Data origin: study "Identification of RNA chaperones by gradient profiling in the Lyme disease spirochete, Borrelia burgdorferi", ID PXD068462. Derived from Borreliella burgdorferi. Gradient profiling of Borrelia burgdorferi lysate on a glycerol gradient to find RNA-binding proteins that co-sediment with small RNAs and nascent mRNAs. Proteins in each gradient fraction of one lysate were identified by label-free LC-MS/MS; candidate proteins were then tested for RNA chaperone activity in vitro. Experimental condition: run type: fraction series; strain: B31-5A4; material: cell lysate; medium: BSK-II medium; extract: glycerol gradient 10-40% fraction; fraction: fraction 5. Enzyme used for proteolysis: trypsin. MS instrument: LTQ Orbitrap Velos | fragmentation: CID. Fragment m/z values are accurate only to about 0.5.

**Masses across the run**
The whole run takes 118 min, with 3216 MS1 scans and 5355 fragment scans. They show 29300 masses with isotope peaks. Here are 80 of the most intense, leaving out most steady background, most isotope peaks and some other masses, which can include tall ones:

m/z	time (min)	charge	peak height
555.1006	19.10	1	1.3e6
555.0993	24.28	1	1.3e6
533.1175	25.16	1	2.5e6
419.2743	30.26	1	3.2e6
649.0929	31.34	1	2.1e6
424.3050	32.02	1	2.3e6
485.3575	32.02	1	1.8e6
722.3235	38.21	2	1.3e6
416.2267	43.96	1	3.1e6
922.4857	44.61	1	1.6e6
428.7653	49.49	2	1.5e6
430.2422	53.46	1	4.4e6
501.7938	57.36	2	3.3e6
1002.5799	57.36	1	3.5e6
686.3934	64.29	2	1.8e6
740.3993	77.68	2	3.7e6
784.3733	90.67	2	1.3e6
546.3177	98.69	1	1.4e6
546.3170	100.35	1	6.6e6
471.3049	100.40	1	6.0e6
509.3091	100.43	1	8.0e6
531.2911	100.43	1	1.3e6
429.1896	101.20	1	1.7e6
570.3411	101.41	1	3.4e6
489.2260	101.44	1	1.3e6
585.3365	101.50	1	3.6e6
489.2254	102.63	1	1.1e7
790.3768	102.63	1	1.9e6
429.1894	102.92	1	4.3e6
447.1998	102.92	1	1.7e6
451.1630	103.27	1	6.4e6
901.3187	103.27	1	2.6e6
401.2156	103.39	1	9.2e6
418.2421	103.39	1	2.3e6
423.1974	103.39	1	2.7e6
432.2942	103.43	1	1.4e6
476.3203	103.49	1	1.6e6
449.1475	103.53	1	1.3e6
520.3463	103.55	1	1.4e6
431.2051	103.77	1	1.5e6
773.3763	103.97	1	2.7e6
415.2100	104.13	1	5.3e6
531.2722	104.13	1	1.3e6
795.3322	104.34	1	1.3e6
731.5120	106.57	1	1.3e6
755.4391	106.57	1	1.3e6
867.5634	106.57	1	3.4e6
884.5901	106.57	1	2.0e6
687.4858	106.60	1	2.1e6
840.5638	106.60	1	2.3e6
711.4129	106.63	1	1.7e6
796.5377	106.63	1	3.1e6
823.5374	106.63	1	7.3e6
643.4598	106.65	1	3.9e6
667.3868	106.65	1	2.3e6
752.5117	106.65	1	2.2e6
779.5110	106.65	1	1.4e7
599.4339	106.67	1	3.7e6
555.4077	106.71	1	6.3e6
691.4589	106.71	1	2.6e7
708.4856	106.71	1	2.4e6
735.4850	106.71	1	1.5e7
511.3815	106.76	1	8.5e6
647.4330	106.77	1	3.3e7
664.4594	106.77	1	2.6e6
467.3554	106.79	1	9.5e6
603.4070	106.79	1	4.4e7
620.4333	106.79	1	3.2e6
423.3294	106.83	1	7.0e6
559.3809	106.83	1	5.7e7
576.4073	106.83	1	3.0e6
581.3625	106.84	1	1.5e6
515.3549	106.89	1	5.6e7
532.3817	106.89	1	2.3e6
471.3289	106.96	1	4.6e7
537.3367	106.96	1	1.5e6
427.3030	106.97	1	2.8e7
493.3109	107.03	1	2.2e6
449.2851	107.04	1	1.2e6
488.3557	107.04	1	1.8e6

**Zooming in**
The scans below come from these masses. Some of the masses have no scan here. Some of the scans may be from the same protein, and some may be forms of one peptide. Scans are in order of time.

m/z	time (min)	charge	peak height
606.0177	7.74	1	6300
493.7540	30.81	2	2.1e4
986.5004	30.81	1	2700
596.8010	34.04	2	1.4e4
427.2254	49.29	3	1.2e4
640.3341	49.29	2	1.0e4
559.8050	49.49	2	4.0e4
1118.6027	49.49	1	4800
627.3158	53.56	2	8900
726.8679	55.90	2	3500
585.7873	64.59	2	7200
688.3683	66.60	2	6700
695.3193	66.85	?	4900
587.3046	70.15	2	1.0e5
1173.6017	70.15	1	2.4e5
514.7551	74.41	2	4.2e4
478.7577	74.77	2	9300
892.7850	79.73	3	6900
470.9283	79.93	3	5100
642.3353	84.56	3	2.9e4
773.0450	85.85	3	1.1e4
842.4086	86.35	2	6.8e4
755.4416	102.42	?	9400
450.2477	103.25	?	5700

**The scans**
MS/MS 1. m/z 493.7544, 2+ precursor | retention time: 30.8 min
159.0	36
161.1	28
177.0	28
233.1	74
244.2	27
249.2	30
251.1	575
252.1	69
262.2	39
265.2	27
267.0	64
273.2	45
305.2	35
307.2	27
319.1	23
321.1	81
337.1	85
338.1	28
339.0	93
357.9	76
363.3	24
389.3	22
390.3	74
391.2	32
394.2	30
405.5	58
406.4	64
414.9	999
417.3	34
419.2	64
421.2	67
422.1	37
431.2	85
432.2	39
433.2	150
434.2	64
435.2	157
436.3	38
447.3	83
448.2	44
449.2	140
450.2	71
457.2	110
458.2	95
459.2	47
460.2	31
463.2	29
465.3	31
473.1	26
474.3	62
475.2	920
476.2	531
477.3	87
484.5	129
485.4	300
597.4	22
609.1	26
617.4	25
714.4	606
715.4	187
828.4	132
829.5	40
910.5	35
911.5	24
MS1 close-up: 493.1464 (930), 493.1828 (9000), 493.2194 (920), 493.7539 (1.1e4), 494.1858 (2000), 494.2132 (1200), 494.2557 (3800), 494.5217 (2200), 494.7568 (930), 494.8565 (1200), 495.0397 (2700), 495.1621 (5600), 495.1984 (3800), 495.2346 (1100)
Match: SANPNLQSR, 0.99
From: Periplasmic serine protease DO (BB_0104, O51131)
Fragment annotation:
y2 262.2
y3 390.3
y5 617.4
y6 714.4
y7 828.4
y7^2+ 414.9
b2 159.0
b3 273.2
b6 597.4
y2-18 244.2
y6 isotope 715.4
y7 isotope 829.5

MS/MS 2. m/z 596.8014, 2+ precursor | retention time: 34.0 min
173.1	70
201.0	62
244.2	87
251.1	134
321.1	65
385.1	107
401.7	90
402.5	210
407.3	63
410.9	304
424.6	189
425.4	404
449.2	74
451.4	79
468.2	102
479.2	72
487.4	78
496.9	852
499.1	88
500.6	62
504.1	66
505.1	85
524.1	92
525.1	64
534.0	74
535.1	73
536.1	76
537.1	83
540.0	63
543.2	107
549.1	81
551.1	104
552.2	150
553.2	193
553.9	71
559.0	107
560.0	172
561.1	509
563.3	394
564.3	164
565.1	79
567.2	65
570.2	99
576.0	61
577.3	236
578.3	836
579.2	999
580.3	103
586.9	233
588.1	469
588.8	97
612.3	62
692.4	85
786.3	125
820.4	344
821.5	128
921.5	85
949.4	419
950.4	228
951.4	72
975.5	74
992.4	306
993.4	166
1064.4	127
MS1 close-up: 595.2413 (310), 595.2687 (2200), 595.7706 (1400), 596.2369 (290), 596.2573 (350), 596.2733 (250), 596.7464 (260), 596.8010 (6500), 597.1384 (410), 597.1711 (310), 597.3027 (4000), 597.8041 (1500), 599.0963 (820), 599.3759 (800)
Match: SLGDQERYPK, 0.99
From: SIMPL domain-containing protein (BB_K13, O50817)
Fragment annotation:
y2 244.2
y3 407.3
y4 563.3
y5 692.4
y6 820.4
y6^2+ 410.9
y7^2+ 468.2
y8 992.4
y8^2+ 496.9
b2 201.0
b7 786.3
b8 949.4
y8-17 975.5
b6-18 612.3
a2 173.1
parent-18^2+ 588.1
y4 isotope 564.3
y6 isotope 821.5
b8 isotope 950.4
y8 isotope 993.4

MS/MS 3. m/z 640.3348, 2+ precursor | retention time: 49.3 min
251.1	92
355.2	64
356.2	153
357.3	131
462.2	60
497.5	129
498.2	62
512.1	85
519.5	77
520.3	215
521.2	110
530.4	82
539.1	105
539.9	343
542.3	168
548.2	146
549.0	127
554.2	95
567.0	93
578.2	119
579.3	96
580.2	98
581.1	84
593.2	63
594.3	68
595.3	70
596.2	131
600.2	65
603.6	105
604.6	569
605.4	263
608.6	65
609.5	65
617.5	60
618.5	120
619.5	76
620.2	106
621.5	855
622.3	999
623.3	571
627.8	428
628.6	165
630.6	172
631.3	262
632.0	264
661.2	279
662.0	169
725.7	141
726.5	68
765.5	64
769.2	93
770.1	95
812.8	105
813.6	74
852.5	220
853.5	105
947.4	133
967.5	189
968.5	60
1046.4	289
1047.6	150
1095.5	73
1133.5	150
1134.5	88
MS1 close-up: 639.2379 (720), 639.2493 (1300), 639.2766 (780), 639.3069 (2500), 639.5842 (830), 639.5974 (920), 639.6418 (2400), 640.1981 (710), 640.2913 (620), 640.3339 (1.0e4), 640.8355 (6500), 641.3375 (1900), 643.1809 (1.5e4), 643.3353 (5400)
Match: ALQDSFREVSK, 0.99
From: Periplasmic serine protease DO (BB_0104, O51131)
Fragment annotation:
y4 462.2
y7 852.5
y8 967.5
y9 1095.5
y9^2+ 548.2
y10^2+ 604.6
b8 947.4
b9 1046.4
b10 1133.5
y5-18 600.2
b5-17 498.2
parent-18^2+ 631.3
y7 isotope 853.5
y8 isotope 968.5
b9 isotope 1047.6
b10 isotope 1134.5

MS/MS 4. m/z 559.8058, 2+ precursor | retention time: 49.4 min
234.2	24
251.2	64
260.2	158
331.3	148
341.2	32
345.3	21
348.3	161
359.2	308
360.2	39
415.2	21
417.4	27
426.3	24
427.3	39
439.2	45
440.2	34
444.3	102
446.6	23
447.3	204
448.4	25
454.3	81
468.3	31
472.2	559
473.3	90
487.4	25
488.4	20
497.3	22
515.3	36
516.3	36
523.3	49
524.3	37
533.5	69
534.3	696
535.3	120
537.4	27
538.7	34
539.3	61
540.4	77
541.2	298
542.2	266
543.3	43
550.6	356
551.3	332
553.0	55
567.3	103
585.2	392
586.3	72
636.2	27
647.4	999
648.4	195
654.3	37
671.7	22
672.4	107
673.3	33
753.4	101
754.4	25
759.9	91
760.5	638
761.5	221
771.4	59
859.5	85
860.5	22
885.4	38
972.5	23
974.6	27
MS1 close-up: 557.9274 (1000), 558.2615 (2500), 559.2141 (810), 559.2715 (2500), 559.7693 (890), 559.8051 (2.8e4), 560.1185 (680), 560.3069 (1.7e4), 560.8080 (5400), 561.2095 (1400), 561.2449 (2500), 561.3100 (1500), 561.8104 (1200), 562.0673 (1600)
Match: SGDVILSVNSK, 0.99
From: Periplasmic serine protease DO (BB_0104, O51131)
Fragment annotation:
y2 234.2
y3 348.3
y4 447.3
y5 534.3
y6 647.4
y7 760.5
y8 859.5
y9 974.6
b3 260.2
b4 359.2
b5 472.2
b6 585.2
b7 672.4
b8 771.4
b9 885.4
b10 972.5
b4-18 341.2
b5-18 454.3
b6-18 567.3
b7-18 654.3
b8-18 753.4
a5 444.3
a4 or y3-17 331.3
parent-18^2+ 550.6
b4 isotope 360.2
y4 isotope 448.4
b5 isotope 473.3
y5 isotope 535.3
b6 isotope 586.3
y6 isotope 648.4
b7 isotope 673.3
b8-18 isotope 754.4
y7 isotope 761.5
y8 isotope 860.5

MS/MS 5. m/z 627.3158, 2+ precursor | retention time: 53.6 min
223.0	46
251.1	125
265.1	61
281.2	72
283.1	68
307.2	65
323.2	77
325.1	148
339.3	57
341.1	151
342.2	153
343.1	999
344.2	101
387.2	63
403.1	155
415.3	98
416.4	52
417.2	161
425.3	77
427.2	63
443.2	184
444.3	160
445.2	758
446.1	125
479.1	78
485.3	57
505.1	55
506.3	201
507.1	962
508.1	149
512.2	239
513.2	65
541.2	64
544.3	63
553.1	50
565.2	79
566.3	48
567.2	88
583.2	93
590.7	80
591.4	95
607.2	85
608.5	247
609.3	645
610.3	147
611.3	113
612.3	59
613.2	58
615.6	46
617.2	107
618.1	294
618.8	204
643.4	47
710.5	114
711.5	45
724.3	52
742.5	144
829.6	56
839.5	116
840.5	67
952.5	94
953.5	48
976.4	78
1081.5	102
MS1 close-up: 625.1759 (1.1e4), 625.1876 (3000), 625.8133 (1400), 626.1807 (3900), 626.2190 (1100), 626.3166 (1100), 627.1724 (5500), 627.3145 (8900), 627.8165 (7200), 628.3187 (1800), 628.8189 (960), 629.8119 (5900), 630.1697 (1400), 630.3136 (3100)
Match: ATELEVVSYDK, 0.99
From: Periplasmic serine protease DO (BB_0104, O51131)
Fragment annotation:
y3 425.3
y4 512.2
y6 710.5
y7 839.5
y8 952.5
y9 1081.5
b4 415.3
b5 544.3
b6 643.4
b7 742.5
b8 829.6
b7-18 724.3
a4 387.2
y4 isotope 513.2
y6 isotope 711.5
y7 isotope 840.5
y8 isotope 953.5

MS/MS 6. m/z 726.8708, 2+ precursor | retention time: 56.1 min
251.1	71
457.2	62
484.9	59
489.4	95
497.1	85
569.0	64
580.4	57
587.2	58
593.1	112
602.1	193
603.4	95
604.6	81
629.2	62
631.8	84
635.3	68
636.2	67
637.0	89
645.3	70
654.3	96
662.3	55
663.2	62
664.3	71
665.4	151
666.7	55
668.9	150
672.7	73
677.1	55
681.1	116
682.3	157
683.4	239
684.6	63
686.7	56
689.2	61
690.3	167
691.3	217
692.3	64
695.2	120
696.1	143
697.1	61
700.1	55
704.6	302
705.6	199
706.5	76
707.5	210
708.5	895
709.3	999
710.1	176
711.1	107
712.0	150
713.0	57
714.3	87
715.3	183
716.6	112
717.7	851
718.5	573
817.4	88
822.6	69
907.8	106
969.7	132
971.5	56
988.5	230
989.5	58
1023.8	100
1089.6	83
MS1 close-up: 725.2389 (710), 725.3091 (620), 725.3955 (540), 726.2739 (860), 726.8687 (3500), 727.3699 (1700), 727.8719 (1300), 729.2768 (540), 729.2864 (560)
Match: YSLTGNTINDINK, 0.99
From: SIMPL domain-containing protein (BB_K13, O50817)
Fragment annotation:
y4 489.4
y5 603.4
y6 716.6
y7 817.4
y9 988.5
y10 1089.6
y11^2+ 602.1
y12^2+ 645.3
b2 251.1
y9-17 971.5
parent-18^2+ 717.7
y9 isotope 989.5

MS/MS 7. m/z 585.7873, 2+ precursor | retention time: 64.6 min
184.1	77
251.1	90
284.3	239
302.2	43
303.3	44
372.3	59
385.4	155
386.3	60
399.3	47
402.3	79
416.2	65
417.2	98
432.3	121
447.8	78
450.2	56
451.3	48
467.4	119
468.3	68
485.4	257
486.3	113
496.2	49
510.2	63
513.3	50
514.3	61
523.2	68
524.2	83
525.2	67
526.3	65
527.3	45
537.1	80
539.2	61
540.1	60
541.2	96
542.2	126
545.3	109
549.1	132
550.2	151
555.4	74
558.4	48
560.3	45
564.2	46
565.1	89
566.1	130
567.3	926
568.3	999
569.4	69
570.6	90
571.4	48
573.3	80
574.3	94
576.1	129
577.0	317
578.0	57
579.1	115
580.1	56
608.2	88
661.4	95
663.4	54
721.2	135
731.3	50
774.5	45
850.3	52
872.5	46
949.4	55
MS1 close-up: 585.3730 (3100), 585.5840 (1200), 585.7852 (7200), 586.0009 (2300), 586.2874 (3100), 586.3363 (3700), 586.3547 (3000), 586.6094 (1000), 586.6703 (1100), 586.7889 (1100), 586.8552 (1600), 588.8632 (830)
Match: EFYDALEVGK, 0.90
From: Periplasmic serine protease DO (BB_0104, O51131)
Fragment annotation:
y3 303.3
y4 432.3
y5 545.3
y7 731.3
y8^2+ 447.8
b4 555.4
b4-18 537.1
b5-18 608.2
b6-18 721.2
b7-18 850.3
b8-18 949.4
parent-18^2+ 577.0

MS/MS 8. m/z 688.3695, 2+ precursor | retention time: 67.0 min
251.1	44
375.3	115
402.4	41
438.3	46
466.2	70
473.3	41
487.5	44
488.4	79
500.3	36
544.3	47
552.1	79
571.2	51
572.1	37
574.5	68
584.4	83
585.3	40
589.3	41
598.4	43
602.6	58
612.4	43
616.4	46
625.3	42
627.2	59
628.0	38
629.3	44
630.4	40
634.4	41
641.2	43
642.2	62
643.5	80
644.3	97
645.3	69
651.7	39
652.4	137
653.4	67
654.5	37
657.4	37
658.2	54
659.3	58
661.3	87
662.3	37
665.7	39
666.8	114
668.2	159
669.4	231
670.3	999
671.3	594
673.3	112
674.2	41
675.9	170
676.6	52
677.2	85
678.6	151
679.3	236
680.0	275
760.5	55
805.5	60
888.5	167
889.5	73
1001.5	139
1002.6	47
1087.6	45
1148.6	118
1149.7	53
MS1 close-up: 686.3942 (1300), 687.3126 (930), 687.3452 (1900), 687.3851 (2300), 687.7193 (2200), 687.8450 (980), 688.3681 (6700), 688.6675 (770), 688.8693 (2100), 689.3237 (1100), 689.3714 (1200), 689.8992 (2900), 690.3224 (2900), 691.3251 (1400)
Match: NLFIQTDAAINR, 0.99
From: Periplasmic serine protease DO (BB_0104, O51131)
Fragment annotation:
y3 402.4
y4 473.3
y5 544.3
y6 659.3
y7 760.5
y8 888.5
y9 1001.5
y10 1148.6
b3 375.3
b4 488.4
b5 616.4
b10 1087.6
b5-18 598.4
parent-18^2+ 679.3
y8 isotope 889.5
y9 isotope 1002.6
y10 isotope 1149.7

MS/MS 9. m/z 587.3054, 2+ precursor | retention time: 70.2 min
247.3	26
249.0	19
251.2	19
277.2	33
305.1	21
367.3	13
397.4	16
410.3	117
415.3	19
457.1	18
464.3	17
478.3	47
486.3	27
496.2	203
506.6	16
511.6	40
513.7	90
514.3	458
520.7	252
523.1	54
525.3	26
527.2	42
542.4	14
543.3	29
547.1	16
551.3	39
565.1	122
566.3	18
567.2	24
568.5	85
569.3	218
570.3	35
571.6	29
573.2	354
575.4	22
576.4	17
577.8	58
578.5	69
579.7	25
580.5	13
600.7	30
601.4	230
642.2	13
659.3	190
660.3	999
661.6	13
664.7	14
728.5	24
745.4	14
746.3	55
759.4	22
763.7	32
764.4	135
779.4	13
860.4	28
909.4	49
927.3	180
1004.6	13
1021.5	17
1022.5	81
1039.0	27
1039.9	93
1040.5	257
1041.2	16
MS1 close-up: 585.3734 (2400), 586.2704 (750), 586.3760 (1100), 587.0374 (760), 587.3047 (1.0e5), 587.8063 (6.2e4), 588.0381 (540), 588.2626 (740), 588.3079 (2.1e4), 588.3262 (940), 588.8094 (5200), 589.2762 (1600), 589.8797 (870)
Match: IVTTVSYYLD, 0.99
From: SIMPL domain-containing protein (BB_K13, O50817)
Fragment annotation:
y2 247.3
y3 410.3
y4 573.2
y5 660.3
y6 759.4
y7 860.4
b5 514.3
b6 601.4
b7 764.4
b9 1040.5
b5-18 496.2
b7-18 746.3
b8-18 909.4
b9-18 1022.5
a5 486.3
parent-18^2+ 578.5

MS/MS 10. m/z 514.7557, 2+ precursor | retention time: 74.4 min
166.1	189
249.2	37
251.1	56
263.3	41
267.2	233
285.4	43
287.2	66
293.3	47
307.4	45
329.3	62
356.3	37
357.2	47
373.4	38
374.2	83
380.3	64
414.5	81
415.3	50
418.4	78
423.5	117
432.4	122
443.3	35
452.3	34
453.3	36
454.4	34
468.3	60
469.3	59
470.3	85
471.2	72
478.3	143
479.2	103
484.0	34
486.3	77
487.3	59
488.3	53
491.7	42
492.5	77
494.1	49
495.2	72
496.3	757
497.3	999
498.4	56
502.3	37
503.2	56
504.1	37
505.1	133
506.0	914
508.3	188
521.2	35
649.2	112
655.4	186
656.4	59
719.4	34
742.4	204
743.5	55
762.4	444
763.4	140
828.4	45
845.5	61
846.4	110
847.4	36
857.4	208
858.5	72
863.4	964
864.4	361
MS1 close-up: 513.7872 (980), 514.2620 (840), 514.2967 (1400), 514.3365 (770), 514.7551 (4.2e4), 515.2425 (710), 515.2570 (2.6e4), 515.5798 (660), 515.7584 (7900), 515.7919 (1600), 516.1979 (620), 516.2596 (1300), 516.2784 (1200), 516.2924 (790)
Match: GNDSFKITF, 0.99
From: Periplasmic serine protease DO (BB_0104, O51131)
Fragment annotation:
y1 166.1
y2 267.2
y3 380.3
y4 508.3
y5 655.4
y6 742.4
y7 857.4
y8^2+ 486.3
b3 287.2
b4 374.2
b5 521.2
b6 649.2
b7 762.4
b8 863.4
b8^2+ 432.4
y2-18 249.2
b5-18 503.2
b8-17 846.4
parent-18^2+ 506.0
y5 isotope 656.4
y6 isotope 743.5
b7 isotope 763.4
b8-17 isotope 847.4
y7 isotope 858.5
b8 isotope 864.4

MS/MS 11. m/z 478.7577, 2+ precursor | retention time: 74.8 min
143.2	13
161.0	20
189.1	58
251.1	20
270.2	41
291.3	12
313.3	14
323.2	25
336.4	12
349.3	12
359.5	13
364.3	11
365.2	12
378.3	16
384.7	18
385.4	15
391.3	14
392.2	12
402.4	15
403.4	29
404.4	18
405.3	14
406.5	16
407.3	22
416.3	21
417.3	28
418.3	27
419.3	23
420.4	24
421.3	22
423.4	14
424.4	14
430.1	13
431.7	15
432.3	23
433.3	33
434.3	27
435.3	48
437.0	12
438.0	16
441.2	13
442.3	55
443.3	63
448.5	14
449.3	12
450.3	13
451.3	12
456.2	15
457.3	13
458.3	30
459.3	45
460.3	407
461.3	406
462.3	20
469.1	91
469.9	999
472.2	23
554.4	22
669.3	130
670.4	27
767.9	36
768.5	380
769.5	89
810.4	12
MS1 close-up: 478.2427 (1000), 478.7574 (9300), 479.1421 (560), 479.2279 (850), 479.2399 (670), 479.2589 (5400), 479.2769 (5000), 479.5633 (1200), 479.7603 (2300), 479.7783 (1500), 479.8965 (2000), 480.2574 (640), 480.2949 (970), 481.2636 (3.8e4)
Match: STVDFFLK, 0.99
From: Periplasmic serine protease DO (BB_0104, O51131)
Fragment annotation:
y3 407.3
y4 554.4
y5 669.3
y6 768.5
y7^2+ 435.3
b2 189.1
b4 403.4
b3-18 270.2
a2 161.0
parent-18^2+ 469.9
y5 isotope 670.4
y6 isotope 769.5

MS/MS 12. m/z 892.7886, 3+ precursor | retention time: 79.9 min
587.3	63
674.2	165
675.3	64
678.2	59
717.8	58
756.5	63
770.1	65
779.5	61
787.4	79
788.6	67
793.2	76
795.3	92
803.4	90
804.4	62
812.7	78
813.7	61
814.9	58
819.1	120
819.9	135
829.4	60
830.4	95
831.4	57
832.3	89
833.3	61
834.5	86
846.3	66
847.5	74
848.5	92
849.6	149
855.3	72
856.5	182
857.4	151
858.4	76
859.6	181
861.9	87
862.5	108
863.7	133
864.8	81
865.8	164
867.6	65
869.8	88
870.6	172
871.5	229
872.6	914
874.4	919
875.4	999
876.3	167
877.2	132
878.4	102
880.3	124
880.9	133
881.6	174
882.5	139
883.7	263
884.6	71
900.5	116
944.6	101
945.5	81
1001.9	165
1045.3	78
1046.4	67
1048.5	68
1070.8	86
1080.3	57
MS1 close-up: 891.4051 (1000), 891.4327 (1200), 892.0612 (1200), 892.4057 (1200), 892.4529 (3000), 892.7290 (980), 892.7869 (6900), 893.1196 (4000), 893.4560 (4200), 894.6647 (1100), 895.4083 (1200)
Match: MEAAEKNIAELYNQGILISNSGGPR with an M+1 precursor, 0.50; else MEAAEKNIAELYN[+0.9840]QGILISNSGGPR, 0.05
From: SIMPL domain-containing protein (BB_K13, O50817), if the peptide is right
Fragment annotation (top candidate):
y6 587.3
y7 674.2
y8 787.4
y9 900.5
y11 1070.8
y16^2+ 859.6
b14^2+ 803.4
y7 isotope 675.3

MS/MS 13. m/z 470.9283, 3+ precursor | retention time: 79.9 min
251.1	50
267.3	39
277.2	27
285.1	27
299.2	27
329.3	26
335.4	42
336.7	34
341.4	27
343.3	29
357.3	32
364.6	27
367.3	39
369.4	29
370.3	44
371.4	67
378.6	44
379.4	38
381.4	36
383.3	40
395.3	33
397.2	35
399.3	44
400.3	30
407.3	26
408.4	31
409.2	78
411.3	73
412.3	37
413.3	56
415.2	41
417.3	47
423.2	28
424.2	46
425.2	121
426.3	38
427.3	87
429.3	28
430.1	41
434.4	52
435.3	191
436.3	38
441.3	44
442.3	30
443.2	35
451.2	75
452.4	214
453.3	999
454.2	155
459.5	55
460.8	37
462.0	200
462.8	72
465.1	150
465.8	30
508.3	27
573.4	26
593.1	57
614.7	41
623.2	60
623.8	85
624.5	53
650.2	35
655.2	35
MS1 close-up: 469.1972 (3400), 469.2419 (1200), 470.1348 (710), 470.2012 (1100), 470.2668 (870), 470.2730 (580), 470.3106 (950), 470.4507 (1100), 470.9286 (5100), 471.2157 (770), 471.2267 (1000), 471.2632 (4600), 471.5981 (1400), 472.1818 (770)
Match: ILRGNDSFKITF, 0.99
From: Periplasmic serine protease DO (BB_0104, O51131)
Fragment annotation:
y4 508.3
b3 383.3
b8^2+ 452.4
b11^2+ 623.8
parent-18^3+ 465.1

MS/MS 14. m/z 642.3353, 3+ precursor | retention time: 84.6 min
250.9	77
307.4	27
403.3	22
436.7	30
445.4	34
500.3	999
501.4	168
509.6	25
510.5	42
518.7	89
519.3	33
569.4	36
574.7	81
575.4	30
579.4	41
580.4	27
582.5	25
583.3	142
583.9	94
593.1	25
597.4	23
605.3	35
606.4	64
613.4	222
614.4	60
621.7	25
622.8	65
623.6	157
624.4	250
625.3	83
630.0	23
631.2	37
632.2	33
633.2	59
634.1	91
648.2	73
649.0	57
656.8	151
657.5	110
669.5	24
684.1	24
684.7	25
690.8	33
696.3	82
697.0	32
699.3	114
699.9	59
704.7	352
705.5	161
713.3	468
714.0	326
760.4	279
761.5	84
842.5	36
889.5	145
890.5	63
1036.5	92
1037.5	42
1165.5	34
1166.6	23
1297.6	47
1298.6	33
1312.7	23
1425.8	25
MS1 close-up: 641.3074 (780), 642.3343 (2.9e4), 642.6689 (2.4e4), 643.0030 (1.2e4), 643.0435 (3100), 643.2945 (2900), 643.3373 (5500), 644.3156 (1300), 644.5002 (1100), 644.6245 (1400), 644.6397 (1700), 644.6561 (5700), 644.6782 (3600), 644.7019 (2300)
Match: IKNANQGYFEFLPIDR, 0.99
From: SIMPL domain-containing protein (BB_K13, O50817)
Fragment annotation:
y3 403.3
y4 500.3
y4^2+ 250.9
y5 613.4
y5^2+ 307.4
y6 760.4
y14^2+ 842.5
b6 669.5
b10 1165.5
b10^2+ 583.3
b11 1312.7
b11^2+ 656.8
b12 1425.8
b12^2+ 713.3
y8^2+ or b9^2+ 518.7
b10-18^2+ or b10-17^2+ 574.7
b12-18^2+ or b12-17^2+ 704.7
y7 or b8 889.5
y8 or b9 1036.5
y4 isotope 501.4
y5 isotope 614.4
y6 isotope 761.5
b10 isotope 1166.6

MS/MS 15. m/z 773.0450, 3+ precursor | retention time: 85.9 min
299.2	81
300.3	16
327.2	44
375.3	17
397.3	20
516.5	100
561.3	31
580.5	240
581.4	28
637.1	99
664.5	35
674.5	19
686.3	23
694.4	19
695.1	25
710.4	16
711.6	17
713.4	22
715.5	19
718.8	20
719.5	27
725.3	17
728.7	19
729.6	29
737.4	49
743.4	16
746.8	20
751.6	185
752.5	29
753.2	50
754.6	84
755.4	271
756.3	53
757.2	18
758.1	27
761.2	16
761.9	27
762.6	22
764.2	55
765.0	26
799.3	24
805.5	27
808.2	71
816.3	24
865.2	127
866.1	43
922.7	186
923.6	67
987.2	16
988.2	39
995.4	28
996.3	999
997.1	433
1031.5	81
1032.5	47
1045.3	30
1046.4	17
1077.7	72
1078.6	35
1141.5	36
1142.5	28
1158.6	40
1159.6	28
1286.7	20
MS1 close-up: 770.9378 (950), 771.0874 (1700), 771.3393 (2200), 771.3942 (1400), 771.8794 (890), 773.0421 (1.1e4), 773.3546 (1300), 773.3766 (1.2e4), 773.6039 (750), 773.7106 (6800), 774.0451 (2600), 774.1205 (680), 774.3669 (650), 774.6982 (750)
Match: YYFDNINDIKPEMLADSIR, 0.99
From: SIMPL domain-containing protein (BB_K13, O50817)
Fragment annotation:
y5 561.3
y7 805.5
y9 1031.5
y9^2+ 516.5
y10^2+ 580.5
y11^2+ 637.1
y13^2+ 751.6
y14^2+ 808.2
y15^2+ 865.2
y16^2+ 922.7
y17^2+ 996.3
y18^2+ 1077.7
b2 327.2
b6 816.3
b8 1045.3
b9 1158.6
b10 1286.7
b5-17 686.3
a2 299.2
y9 isotope 1032.5
b8 isotope 1046.4

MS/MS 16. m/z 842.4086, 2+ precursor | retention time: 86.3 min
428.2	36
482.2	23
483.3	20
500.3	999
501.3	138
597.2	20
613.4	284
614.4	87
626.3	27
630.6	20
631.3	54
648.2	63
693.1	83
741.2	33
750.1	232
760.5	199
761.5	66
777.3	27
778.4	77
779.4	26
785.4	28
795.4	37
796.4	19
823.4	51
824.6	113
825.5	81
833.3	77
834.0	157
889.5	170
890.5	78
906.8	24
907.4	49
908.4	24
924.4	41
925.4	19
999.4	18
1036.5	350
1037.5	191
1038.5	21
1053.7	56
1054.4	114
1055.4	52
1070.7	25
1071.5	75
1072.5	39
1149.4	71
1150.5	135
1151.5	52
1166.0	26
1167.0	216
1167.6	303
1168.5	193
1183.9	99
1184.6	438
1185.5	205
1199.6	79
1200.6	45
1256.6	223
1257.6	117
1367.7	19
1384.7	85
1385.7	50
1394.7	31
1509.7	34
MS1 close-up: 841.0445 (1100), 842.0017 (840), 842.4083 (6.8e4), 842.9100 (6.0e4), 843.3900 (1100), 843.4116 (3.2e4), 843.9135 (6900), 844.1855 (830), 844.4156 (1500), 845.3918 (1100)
Against scan 14, this peptide measures about 241.18 Da lighter. The peaks in common include that scan's y4, y5 and y6. Shifted by that mass: scan 14's b6 to 428.2 (b4 here), b10 to 924.4 (b8 here), b11 to 1071.5 (b9 here), b12 to 1184.6 (b10 here).
Match: NANQGYFEFLPIDR, 0.99
From: SIMPL domain-containing protein (BB_K13, O50817)
Fragment annotation:
y4 500.3
y5 613.4
y6 760.5
y7 889.5
y8 1036.5
y9 1199.6
y10 1256.6
y11 1384.7
y11^2+ 693.1
y12^2+ 750.1
y13^2+ 785.4
b4 428.2
b6 648.2
b7 795.4
b8 924.4
b9 1071.5
b10 1184.6
b12 1394.7
b13 1509.7
y4-18 482.2
y11-17 1367.7
b6-17 631.3
b7-18 777.3
b7-17 778.4
b8-17 907.4
b9-17 1054.4
b10-17 1167.6
y4 isotope 501.3
y5 isotope 614.4
y6 isotope 761.5
b7-17 isotope 779.4
b7 isotope 796.4
y7 isotope 890.5
b8-17 isotope 908.4
b8 isotope 925.4
y8 isotope 1037.5
b9-17 isotope 1055.4
b9 isotope 1072.5
b10-17 isotope 1168.5
b10 isotope 1185.5
y9 isotope 1200.6
y10 isotope 1257.6
y11 isotope 1385.7

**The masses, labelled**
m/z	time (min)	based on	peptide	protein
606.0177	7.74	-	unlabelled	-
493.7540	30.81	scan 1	SANPNLQSR	Periplasmic serine protease DO (O51131)
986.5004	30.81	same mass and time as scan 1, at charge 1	SANPNLQSR	Periplasmic serine protease DO (O51131)
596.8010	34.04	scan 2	SLGDQERYPK	SIMPL domain-containing protein (O50817)
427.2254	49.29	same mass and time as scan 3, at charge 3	ALQDSFREVSK	Periplasmic serine protease DO (O51131)
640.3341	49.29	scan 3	ALQDSFREVSK	Periplasmic serine protease DO (O51131)
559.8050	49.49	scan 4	SGDVILSVNSK	Periplasmic serine protease DO (O51131)
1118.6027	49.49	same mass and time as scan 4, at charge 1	SGDVILSVNSK	Periplasmic serine protease DO (O51131)
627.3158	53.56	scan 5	ATELEVVSYDK	Periplasmic serine protease DO (O51131)
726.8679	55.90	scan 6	YSLTGNTINDINK	SIMPL domain-containing protein (O50817)
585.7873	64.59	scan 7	EFYDALEVGK	Periplasmic serine protease DO (O51131)
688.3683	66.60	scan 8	NLFIQTDAAINR	Periplasmic serine protease DO (O51131)
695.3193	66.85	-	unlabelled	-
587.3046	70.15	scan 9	IVTTVSYYLD	SIMPL domain-containing protein (O50817)
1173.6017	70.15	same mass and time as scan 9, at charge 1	IVTTVSYYLD	SIMPL domain-containing protein (O50817)
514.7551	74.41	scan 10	GNDSFKITF	Periplasmic serine protease DO (O51131)
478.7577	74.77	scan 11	STVDFFLK	Periplasmic serine protease DO (O51131)
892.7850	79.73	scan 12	MEAAEKNIAELYNQGILISNSGGPR with an M+1 precursor (uncertain)	SIMPL domain-containing protein (O50817), if the peptide is right
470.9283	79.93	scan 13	ILRGNDSFKITF	Periplasmic serine protease DO (O51131)
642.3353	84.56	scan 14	IKNANQGYFEFLPIDR	SIMPL domain-containing protein (O50817)
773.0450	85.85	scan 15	YYFDNINDIKPEMLADSIR	SIMPL domain-containing protein (O50817)
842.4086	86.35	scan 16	NANQGYFEFLPIDR	SIMPL domain-containing protein (O50817)
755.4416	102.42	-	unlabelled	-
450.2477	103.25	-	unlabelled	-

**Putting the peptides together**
- Scans 1, 3, 4, 5, 7, 8, 10, 11 and 13: 9 peptides of Periplasmic serine protease DO (BB_0104, O51131). These scans cover residues 46-56, 124-134, 203-223, 265-272, 432-442, 449-458 and 463-474 of its 474 residues.
- Scans 2, 6, 9, 14, 15 and 16: 6 peptides of SIMPL domain-containing protein (BB_K13, O50817). These scans cover residues 59-71, 154-172, 192-217 and 222-231 of its 231 residues. Scan 12 may belong here too.